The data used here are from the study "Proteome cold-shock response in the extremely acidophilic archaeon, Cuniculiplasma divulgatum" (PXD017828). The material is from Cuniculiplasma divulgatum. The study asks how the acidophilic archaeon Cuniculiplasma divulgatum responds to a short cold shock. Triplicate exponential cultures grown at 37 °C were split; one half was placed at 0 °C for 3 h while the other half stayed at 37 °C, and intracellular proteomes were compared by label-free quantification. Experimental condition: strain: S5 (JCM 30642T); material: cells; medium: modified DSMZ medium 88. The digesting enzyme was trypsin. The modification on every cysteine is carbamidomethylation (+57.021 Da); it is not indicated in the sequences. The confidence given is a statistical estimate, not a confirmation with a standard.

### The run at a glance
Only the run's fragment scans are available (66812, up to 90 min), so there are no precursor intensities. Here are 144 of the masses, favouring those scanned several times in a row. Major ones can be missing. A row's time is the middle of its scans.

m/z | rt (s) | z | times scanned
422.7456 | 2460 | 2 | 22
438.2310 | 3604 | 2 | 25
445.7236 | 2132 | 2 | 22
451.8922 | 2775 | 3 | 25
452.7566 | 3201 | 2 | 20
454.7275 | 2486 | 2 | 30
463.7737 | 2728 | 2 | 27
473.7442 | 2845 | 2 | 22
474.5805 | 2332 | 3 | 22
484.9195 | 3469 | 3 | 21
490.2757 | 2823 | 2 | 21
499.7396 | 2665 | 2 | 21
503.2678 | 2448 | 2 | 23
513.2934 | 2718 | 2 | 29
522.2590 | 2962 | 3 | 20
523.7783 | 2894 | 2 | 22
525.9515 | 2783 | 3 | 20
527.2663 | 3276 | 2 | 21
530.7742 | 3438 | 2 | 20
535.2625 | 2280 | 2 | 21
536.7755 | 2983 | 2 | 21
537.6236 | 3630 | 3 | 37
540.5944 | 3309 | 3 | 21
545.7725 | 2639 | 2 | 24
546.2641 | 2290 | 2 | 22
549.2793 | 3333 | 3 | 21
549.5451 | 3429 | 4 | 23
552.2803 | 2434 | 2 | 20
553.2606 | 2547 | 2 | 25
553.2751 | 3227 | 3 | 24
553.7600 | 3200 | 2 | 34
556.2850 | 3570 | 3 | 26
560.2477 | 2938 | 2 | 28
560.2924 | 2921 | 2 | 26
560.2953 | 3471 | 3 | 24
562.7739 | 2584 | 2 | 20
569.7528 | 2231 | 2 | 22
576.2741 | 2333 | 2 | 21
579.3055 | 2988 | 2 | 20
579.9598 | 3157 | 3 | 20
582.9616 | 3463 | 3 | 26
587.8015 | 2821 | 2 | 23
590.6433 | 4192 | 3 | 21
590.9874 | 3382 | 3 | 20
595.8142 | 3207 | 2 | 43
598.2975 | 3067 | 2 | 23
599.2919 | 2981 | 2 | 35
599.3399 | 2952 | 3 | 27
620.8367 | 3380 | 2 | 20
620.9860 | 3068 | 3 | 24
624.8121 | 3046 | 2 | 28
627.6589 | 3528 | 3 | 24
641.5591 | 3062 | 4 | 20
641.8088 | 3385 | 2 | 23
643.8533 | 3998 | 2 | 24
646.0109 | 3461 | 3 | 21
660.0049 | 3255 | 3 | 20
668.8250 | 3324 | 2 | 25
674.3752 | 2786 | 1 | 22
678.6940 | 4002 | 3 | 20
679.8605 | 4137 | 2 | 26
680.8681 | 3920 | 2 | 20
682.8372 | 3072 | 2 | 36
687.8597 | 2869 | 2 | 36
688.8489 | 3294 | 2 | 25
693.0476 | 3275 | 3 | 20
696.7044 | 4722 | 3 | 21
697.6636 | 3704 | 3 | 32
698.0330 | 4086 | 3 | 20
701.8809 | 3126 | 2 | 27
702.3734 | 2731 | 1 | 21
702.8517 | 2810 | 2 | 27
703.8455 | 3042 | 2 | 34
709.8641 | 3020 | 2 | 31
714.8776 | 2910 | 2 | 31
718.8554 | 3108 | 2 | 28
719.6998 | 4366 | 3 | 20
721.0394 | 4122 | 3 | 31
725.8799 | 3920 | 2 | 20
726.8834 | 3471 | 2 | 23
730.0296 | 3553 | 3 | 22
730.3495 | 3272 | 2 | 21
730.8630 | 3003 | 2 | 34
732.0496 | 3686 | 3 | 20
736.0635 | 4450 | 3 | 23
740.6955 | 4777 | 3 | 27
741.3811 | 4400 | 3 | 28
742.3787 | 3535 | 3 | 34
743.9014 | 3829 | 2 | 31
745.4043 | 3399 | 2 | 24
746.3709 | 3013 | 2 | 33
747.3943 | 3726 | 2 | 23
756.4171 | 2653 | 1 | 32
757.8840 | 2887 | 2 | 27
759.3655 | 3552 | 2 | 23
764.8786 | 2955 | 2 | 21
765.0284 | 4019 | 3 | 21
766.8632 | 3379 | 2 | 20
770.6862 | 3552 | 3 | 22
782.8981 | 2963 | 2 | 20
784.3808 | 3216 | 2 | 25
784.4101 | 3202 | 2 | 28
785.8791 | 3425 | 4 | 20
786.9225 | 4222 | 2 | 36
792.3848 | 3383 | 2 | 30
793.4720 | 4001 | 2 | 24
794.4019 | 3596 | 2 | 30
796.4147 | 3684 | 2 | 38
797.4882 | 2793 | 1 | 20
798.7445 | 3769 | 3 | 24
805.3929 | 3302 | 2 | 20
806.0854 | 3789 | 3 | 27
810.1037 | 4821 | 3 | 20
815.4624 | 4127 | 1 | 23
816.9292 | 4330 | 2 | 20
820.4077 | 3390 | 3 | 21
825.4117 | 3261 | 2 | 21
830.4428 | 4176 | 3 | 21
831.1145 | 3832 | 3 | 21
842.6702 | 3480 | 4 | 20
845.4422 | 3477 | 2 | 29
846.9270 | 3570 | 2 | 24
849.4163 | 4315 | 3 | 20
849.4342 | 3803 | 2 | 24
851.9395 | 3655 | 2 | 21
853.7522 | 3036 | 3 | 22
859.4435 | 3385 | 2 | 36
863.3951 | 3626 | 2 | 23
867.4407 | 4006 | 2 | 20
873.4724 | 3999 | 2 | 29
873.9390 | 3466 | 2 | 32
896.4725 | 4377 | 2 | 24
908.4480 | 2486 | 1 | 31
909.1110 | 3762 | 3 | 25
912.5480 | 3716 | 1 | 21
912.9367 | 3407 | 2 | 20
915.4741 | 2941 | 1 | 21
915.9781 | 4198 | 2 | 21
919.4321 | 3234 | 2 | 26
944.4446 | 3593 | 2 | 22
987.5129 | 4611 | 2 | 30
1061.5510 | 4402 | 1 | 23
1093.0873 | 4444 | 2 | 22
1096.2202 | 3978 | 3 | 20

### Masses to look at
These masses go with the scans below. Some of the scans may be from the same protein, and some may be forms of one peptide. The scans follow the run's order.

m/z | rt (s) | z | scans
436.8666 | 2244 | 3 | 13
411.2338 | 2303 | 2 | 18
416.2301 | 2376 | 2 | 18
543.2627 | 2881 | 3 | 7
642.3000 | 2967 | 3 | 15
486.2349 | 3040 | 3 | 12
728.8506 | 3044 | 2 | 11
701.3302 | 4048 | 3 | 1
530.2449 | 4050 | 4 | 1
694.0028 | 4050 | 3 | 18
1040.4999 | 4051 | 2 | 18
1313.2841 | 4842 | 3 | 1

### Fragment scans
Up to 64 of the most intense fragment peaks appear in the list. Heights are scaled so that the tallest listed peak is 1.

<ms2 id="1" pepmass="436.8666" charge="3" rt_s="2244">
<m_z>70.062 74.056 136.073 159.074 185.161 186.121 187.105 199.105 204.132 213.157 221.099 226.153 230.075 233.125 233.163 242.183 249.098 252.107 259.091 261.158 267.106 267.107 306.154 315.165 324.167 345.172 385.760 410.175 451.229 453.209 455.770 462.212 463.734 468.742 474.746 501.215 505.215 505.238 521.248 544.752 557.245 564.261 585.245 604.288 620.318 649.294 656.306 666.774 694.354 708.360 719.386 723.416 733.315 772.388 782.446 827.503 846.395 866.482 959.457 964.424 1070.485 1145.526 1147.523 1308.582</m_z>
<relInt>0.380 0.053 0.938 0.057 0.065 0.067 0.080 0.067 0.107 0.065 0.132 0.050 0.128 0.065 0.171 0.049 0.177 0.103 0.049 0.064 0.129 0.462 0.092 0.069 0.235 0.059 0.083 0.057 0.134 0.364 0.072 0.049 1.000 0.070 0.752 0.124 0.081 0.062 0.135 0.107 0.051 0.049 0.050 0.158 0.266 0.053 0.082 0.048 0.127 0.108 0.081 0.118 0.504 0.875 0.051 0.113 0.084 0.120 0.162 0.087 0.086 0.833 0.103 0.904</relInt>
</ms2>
Ranked matches:
1. YGEGGHFVEEGK | 99%
Protein: propanoyl-CoA C-acyltransferase (CPM_1362, A0A1R4A864)
Annotated peaks: imm Y 136.073, precursor 1308.582, y11 1145.526, y9 959.457, y6 708.360, y2 204.132, y10++ 544.752, int(GGH) 252.107, y10-H2O 1070.485, y2-NH3 187.105, y3-H2O 315.165, y2-H2O 186.121, y4 462.212, y11-H2O++ 564.261

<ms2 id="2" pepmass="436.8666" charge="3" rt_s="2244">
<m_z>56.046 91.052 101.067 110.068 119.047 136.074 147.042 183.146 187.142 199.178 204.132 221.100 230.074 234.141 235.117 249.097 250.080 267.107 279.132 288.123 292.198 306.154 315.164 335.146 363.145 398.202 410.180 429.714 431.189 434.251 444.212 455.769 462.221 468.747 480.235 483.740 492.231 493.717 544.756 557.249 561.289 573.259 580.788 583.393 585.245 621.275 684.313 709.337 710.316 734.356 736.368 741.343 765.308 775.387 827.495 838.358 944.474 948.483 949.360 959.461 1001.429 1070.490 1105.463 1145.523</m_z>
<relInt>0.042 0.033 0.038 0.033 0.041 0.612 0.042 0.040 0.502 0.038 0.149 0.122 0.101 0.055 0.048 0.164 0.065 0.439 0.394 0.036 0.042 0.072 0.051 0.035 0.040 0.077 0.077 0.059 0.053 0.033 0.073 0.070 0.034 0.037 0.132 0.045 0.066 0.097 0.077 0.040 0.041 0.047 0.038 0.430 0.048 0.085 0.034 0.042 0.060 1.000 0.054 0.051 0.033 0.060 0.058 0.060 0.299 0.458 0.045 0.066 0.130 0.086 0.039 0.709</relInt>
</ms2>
Same precursor as scan 1 and at about the same time. Shared peaks include scan 1's y2, y4, y9, y10++ and y11.
Ranked matches:
1. YGEGGHFVEEGK | 99%
Protein: propanoyl-CoA C-acyltransferase (CPM_1362, A0A1R4A864)
Annotated peaks: y11 1145.523, imm Y 136.074, y2 204.132, y9++ 480.235, y10-H2O 1070.490, y10++ 544.756, y4-H2O 444.212, y9 959.461, precursor-NH3+++ 431.189, y3-H2O 315.164, y5 561.289, b10 1105.463, y4 462.221

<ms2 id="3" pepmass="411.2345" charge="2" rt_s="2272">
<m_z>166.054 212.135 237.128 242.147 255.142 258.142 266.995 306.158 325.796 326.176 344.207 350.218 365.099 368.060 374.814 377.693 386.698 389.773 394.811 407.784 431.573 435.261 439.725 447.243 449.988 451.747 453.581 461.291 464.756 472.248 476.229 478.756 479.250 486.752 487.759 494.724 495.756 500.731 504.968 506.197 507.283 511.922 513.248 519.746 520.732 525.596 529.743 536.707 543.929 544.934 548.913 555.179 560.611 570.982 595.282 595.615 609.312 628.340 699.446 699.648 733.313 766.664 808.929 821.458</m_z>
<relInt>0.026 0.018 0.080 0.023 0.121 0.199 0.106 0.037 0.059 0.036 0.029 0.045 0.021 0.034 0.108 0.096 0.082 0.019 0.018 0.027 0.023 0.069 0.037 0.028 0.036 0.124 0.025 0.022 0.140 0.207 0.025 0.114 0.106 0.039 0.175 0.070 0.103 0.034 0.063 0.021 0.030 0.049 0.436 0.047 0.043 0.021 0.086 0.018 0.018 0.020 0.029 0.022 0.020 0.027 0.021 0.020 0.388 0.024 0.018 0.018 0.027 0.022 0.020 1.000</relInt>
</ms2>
Ranked matches: unassigned

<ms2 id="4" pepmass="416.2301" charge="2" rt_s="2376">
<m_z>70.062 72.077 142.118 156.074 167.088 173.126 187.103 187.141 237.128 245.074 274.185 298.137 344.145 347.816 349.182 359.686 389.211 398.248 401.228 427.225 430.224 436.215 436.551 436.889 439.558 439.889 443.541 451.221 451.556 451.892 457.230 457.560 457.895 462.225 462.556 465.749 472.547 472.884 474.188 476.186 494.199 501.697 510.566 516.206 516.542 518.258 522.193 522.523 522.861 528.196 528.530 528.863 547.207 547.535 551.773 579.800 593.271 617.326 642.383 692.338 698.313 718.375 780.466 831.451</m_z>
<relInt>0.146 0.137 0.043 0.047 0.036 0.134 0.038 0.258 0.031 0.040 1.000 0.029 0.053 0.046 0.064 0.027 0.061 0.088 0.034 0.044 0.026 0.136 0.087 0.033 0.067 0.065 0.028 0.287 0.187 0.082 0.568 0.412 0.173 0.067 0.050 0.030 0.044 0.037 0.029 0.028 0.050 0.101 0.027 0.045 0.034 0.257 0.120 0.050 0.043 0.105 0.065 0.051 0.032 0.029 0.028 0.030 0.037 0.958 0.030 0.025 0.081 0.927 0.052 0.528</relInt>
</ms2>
Ranked matches:
1. ITVEDVR | 70%
Protein: propanoyl-CoA C-acyltransferase (CPM_1362, A0A1R4A864), if the peptide is right
Annotated peaks: y2 274.185, y5 617.326, y6 718.375, precursor 831.451, a2 187.141, y4 518.258, y3 389.211, int(VED) 344.145, int(ED) 245.074, y6++ 359.686

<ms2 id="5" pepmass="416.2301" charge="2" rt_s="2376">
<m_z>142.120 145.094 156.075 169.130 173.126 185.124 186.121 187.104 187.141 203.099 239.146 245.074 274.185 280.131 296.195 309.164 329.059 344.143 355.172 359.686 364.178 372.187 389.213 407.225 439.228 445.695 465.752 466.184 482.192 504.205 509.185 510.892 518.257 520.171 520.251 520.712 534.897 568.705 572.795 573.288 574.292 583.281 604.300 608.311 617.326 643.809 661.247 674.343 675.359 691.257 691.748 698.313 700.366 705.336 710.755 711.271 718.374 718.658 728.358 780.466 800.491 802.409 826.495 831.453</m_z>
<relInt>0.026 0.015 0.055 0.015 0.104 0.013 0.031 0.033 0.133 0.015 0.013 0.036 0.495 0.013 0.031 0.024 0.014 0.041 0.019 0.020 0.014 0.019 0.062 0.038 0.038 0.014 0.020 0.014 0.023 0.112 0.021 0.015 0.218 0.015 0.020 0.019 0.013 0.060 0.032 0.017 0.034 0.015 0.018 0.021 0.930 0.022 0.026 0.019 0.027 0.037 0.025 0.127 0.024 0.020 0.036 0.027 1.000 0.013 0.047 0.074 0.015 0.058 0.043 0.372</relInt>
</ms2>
Ranked matches:
1. ITVEDVR | 85%
Protein: propanoyl-CoA C-acyltransferase (CPM_1362, A0A1R4A864)
Annotated peaks: y6 718.374, y5 617.326, y2 274.185, precursor 831.453, y4 518.257, a2 187.141, y3 389.213, int(VED) 344.143, precursor-H2O++ 407.225, int(ED) 245.074, b3-H2O 296.195, y6-H2O 700.366, y5++ 309.164, y6++ 359.686, y3-NH3 372.187

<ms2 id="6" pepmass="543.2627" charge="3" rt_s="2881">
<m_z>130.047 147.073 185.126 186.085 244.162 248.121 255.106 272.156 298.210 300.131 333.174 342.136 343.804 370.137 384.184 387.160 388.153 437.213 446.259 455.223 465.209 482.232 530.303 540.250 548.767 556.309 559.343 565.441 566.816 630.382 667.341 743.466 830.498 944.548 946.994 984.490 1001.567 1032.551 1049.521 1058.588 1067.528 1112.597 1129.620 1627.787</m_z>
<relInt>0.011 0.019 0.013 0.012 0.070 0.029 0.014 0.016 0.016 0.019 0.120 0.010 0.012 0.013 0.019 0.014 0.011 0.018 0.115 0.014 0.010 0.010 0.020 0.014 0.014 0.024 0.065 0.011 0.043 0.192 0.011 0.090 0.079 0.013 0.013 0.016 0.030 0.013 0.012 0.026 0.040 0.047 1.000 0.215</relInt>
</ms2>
Ranked matches:
1. HMHEFGTTVEQLAK | 60%
Protein: propanoyl-CoA C-acyltransferase (CPM_1362, A0A1R4A864), if the peptide is right
Annotated peaks: precursor 1627.787, b3-H2O 388.153

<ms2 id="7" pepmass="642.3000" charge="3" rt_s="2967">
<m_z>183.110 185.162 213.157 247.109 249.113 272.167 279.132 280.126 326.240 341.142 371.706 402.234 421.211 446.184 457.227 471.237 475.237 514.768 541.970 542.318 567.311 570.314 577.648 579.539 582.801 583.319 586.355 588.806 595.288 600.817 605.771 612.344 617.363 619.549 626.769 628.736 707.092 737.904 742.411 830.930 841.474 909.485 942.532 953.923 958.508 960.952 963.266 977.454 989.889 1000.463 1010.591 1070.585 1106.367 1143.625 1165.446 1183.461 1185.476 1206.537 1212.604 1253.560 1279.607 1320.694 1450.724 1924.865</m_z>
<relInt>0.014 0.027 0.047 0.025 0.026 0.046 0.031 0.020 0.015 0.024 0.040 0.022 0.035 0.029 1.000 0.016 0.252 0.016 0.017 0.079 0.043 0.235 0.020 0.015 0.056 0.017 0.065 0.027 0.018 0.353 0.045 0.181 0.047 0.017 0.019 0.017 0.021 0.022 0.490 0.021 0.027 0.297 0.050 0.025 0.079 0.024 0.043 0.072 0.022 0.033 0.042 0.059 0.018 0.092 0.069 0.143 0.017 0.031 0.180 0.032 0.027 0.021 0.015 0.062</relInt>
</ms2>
Ranked matches:
1. GCEEESYKTVPAELANK | 90%
Protein: Uncharacterized protein (CPM_0240, A0A1R4A5A4)
Annotated peaks: y7 742.411, y9 942.532, y7++ 371.706, y8 841.474, y12 1320.694

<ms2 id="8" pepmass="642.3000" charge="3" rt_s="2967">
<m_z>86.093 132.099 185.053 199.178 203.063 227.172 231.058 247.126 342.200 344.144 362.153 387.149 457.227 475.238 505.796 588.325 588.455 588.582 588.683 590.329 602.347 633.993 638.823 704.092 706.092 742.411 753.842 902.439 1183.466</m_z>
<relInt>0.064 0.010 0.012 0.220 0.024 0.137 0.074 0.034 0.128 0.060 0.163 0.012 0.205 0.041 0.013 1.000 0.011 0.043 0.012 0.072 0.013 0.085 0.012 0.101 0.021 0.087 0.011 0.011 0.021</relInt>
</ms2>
Ranked matches:
1. GCEEESYKTVPAELANK | 60%
Protein: Uncharacterized protein (CPM_0240, A0A1R4A5A4), if the peptide is right
Annotated peaks: y7 742.411

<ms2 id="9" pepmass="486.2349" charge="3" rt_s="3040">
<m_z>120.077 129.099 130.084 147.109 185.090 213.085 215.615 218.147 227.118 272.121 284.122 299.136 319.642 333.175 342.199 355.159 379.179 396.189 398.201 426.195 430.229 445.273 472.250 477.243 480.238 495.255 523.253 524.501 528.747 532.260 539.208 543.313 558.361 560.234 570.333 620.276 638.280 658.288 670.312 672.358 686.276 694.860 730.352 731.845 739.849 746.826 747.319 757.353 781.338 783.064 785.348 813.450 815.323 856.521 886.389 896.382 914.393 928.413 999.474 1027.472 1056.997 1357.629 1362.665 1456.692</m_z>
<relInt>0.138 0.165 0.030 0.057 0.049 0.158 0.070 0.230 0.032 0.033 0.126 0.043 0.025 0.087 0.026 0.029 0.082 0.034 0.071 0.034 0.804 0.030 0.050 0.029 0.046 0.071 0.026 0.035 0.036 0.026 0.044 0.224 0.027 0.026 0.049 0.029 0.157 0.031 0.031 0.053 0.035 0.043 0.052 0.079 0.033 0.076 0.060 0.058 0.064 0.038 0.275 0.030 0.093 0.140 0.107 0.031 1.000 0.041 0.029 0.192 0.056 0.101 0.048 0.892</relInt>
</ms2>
Ranked matches:
1. VGDMAPDVELPDAK | 75%
Annotated peaks: b9 914.393, precursor 1456.692, y4 430.229, b8 785.348, y2 218.147, y5 543.313, b10 1027.472, int(PD) 213.085, int(APD) 284.122, a9 886.389, y13 1357.629, y3 333.175, y4++ 215.615, a8 757.353, y6 672.358, int(PD-CO) 185.090, precursor-H2O+++ 480.238, b7 686.276, b3 272.121, b9-H2O 896.382, a7 658.288, y13-H2O++ 670.312, y1-NH3 130.084, a10 999.474, int(VEL) 342.199

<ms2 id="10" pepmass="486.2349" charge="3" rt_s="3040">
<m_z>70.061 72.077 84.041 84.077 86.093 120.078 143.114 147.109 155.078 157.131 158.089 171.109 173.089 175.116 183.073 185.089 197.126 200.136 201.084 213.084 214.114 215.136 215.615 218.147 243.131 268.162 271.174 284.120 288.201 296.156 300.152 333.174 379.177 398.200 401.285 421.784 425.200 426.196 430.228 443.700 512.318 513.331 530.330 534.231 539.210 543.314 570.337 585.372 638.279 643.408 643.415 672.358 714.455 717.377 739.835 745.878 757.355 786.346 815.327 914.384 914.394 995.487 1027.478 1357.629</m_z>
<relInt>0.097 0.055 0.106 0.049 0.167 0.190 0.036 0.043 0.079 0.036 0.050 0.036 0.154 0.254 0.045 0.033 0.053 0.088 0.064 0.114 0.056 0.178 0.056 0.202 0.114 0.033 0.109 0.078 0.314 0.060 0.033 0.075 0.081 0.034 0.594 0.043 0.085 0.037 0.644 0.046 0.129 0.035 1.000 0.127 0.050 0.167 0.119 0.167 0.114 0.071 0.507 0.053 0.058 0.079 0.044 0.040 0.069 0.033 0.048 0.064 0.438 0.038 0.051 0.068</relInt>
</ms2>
Ranked matches:
1. VGDMAPDVELPDAK | 40%
Annotated peaks: y4 430.228, b9 914.394, y2 218.147, y5 543.314, y3 333.174, y13 1357.629, y4++ 215.615, y6 672.358, b10 1027.478, y3-H2O++ 158.089

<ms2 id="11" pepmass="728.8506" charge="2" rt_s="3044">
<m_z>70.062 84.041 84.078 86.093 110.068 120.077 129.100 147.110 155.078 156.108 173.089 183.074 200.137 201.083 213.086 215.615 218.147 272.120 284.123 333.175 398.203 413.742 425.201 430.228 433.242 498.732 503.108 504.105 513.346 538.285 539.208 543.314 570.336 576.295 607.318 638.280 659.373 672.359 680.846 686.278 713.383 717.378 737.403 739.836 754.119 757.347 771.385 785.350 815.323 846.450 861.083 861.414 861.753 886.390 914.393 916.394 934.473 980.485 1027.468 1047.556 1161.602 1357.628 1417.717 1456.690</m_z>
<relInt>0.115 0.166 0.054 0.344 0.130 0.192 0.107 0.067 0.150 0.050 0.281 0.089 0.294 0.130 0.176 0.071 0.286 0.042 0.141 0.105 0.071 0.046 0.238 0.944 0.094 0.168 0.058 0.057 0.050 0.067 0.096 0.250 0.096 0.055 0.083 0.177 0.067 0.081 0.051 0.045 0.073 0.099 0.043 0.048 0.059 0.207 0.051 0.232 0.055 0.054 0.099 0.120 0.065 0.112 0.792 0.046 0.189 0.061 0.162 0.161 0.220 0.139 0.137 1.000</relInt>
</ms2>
Ranked matches:
1. VGDMAPDVELPDAK | 75%
Annotated peaks: precursor 1456.690, y4 430.228, b9 914.393, y2-H2O 200.137, y2 218.147, y5 543.314, b8 785.350, a8 757.347, b10 1027.468, int(APD) 284.123, y13 1357.628, a9 886.390, y3 333.175, y6 672.359, y1 147.110, b7 686.278, b3 272.120

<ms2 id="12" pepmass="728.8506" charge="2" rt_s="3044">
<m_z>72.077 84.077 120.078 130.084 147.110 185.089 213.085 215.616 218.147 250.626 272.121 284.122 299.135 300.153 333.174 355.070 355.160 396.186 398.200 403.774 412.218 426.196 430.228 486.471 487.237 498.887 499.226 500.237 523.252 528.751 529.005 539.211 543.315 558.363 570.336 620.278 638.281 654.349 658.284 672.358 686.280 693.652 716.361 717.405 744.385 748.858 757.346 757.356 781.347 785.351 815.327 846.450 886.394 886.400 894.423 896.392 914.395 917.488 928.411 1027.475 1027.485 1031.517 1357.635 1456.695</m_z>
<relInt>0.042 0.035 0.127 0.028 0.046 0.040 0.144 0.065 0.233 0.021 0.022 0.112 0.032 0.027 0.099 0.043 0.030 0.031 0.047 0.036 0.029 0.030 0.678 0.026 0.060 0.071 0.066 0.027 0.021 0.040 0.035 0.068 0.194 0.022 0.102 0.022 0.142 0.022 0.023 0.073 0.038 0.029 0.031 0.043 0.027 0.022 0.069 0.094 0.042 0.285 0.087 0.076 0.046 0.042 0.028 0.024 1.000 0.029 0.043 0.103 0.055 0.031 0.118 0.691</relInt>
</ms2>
Ranked matches:
1. VGDMAPDVELPDAK | 75%
Annotated peaks: b9 914.395, precursor 1456.695, y4 430.228, b8 785.351, y2 218.147, y5 543.315, int(PD) 213.085, y13 1357.635, int(APD) 284.122, b10 1027.475, y3 333.174, a8 757.356, y6 672.358, a9 886.394, b7 686.280, y4-H2O 412.218, y1-NH3 130.084, b9-H2O 896.392, a7 658.284, b3 272.121, y6-H2O 654.349

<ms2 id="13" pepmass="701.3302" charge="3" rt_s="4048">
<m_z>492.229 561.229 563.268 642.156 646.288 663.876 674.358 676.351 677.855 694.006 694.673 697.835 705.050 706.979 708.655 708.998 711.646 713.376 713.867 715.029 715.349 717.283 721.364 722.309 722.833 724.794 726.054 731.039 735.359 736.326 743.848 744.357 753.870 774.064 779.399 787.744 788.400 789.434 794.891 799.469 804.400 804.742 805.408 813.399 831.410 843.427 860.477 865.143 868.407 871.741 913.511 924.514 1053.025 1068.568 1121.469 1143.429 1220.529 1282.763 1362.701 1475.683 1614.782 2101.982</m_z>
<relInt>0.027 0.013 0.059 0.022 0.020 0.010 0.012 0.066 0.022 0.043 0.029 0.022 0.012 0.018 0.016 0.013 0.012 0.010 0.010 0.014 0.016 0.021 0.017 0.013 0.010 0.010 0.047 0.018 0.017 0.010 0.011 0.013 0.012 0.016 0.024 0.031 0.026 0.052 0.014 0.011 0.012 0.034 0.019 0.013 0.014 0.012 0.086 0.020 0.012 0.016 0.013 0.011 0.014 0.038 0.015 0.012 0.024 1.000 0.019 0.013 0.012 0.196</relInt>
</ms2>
Ranked matches:
1. LDVCTMSDGAAVAILASEEK with a sodium ion in place of a proton (+21.982 Da); the site is not settled | 40%
Protein: propanoyl-CoA C-acyltransferase (CPM_1362, A0A1R4A864), if the peptide is right
Annotated peaks: precursor 2101.982, y8 860.477, y6 676.351, y5 563.268, y7 789.434, y4 492.229, b11 1143.429, y16 1614.782

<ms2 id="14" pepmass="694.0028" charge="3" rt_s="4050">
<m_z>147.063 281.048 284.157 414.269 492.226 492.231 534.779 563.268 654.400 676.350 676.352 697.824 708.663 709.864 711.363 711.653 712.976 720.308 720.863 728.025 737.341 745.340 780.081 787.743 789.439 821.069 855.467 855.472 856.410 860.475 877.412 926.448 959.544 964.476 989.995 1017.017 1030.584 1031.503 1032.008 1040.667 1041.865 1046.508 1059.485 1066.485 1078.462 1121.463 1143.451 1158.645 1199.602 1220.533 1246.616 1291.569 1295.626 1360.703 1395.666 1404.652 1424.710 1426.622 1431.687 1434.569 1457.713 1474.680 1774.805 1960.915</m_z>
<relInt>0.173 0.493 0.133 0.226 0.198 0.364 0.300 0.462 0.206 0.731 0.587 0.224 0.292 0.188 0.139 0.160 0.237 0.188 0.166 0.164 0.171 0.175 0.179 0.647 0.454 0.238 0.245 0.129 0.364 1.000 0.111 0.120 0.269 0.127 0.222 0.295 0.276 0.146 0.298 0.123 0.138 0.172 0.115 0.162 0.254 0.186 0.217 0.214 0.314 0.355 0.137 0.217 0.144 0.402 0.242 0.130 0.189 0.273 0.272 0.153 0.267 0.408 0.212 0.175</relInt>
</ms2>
Ranked matches:
1. LDVCTMSDGAAVAILASEEK | 99%
Protein: propanoyl-CoA C-acyltransferase (CPM_1362, A0A1R4A864)
Annotated peaks: y8 860.475, y6 676.352, y5 563.268, y7 789.439, y14 1360.703, y4 492.231, b12 1220.533, y10 1030.584, y9 959.544, b13 1291.569, y12 1158.645, b6 720.308, b11 1121.463, b14 1404.652, y18++ 926.448

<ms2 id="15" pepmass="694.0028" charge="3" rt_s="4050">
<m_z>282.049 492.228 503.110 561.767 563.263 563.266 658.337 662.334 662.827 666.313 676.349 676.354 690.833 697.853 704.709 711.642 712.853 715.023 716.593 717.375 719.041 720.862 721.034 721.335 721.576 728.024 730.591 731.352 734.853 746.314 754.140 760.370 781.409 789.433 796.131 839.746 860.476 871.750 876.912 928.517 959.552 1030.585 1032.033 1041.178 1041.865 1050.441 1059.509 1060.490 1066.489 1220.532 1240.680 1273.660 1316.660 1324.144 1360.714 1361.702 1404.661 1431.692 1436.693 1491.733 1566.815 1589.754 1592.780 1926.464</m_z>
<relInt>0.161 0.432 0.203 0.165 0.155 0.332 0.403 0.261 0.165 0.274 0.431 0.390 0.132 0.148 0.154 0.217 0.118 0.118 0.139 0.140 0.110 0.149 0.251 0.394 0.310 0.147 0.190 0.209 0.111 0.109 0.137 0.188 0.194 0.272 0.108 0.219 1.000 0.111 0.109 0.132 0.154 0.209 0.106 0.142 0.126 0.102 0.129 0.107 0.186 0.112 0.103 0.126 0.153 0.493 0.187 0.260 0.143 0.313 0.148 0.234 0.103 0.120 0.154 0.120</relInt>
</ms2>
The same precursor as scan 14 and at about the same time. The peaks in common include that scan's y4, y5, y6, y7, y8, y9, y10 and y14.
Ranked matches:
1. LDVCTMSDGAAVAILASEEK | 99%
Protein: propanoyl-CoA C-acyltransferase (CPM_1362, A0A1R4A864)
Annotated peaks: y8 860.476, y4 492.228, y6 676.349, y6-H2O 658.337, y5 563.266, y7 789.433, y15 1491.733, y10 1030.585, y14 1360.714, y9 959.552, y16 1592.780, b14 1404.661, y13 1273.660, b12 1220.532, y17++ 876.912, b10 1050.441

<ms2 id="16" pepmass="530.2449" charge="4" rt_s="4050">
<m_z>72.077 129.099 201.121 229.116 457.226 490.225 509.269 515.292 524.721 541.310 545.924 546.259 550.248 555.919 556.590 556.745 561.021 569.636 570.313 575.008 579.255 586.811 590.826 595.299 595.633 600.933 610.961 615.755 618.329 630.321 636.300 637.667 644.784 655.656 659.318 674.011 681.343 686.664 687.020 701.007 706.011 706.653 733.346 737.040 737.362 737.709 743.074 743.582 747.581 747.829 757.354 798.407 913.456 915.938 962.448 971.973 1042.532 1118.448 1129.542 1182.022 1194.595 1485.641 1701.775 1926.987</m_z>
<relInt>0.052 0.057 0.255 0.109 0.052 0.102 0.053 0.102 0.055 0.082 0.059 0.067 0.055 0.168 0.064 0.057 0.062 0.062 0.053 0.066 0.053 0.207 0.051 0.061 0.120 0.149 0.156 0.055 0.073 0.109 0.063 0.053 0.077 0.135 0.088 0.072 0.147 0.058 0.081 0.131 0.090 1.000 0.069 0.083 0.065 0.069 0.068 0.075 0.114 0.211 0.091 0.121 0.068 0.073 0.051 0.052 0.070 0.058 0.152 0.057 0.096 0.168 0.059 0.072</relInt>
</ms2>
Ranked matches: no confident match

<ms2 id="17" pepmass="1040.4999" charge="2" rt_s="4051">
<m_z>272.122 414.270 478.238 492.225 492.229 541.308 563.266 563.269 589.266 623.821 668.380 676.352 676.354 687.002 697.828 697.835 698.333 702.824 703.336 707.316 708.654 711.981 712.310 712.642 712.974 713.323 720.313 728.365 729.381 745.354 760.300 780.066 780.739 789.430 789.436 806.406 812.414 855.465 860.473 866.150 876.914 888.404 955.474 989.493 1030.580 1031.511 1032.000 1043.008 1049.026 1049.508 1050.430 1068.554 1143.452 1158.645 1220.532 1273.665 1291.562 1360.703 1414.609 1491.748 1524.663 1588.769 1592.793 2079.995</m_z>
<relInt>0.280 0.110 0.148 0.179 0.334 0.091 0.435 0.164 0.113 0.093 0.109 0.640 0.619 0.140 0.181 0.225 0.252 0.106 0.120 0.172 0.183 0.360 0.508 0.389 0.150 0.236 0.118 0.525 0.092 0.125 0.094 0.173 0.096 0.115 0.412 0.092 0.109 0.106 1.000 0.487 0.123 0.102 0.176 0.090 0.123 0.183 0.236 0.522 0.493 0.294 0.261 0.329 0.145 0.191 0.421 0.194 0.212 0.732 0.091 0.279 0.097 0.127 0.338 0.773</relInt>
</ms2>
The same neutral mass as scan 14, in a different charge state and at about the same time. Recurring here: that scan's y4, y5, y6, y7, y8, y10, y12 and y14.
Ranked matches:
1. LDVCTMSDGAAVAILASEEK | 99%
Protein: propanoyl-CoA C-acyltransferase (CPM_1362, A0A1R4A864)
Annotated peaks: y8 860.473, precursor 2079.995, y14 1360.703, y6 676.352, y5 563.266, b12 1220.532, y7 789.436, y16 1592.793, y4 492.229, y15 1491.748, b10 1050.430, precursor-NH3++ 1032.000, b13 1291.562, y13 1273.665, y12 1158.645, precursor-H2O++ 1031.511, b16 1588.769, y17++ 876.914, y10 1030.580, b6 720.313, b5 589.266

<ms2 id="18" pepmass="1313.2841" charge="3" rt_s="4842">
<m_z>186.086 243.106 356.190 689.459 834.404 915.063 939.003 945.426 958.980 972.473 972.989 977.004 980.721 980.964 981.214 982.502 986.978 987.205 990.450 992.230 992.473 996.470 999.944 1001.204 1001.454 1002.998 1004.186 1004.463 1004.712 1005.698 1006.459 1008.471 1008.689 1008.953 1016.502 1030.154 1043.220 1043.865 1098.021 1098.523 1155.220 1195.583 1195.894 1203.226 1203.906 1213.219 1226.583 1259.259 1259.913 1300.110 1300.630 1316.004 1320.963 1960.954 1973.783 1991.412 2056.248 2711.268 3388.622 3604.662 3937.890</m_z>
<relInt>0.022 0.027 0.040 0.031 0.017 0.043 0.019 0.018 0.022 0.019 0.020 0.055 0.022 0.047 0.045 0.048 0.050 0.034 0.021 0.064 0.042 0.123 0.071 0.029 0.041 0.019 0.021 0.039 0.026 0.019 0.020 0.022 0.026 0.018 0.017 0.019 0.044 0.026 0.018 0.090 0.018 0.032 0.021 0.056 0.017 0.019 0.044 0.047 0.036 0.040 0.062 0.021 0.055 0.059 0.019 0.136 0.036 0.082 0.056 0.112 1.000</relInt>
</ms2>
Ranked matches:
1. NAGITDPLEEIDVVELHDAYTSSEIQTYEDLGLCK | 90%
Protein: propanoyl-CoA C-acyltransferase (CPM_1362, A0A1R4A864)
Annotated peaks: y9 1098.523, b18 1960.954, b18++ 980.964, y10 1226.583, b4 356.190, b24++ 1300.110, b3 243.106, b2 186.086, b18-NH3++ 972.473, b20++ 1098.021, y16-NH3++ 945.426, b19++ 1016.502, y7 834.404

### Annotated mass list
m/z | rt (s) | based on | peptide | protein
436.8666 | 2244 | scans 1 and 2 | YGEGGHFVEEGK | propanoyl-CoA C-acyltransferase (A0A1R4A864)
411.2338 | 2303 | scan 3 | no label | -
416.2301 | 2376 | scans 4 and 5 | ITVEDVR | propanoyl-CoA C-acyltransferase (A0A1R4A864)
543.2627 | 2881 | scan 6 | HMHEFGTTVEQLAK (uncertain) | propanoyl-CoA C-acyltransferase (A0A1R4A864), if the peptide is right
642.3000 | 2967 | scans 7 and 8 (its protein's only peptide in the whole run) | GCEEESYKTVPAELANK | Uncharacterized protein (A0A1R4A5A4) (rests on one peptide)
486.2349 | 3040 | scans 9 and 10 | VGDMAPDVELPDAK (uncertain) | -
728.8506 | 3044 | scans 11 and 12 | VGDMAPDVELPDAK (uncertain) | -
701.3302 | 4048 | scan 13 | LDVCTMSDGAAVAILASEEK plus a sodium ion in place of a proton (+21.982 Da), site not determined (only a guess) | propanoyl-CoA C-acyltransferase (A0A1R4A864), if the peptide is right
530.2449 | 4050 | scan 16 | no label | -
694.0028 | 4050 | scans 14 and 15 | LDVCTMSDGAAVAILASEEK | propanoyl-CoA C-acyltransferase (A0A1R4A864)
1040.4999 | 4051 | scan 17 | LDVCTMSDGAAVAILASEEK | propanoyl-CoA C-acyltransferase (A0A1R4A864)
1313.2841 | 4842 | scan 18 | NAGITDPLEEIDVVELHDAYTSSEIQTYEDLGLCK | propanoyl-CoA C-acyltransferase (A0A1R4A864)

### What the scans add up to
- Scans 1, 2, 5, 14, 15, 17 and 18: 4 peptides of propanoyl-CoA C-acyltransferase (CPM_1362, A0A1R4A864). These scans cover residues 192-198, 210-229 and 295-341 of its 420 residues. Scans 4, 6 and 13 may belong here too.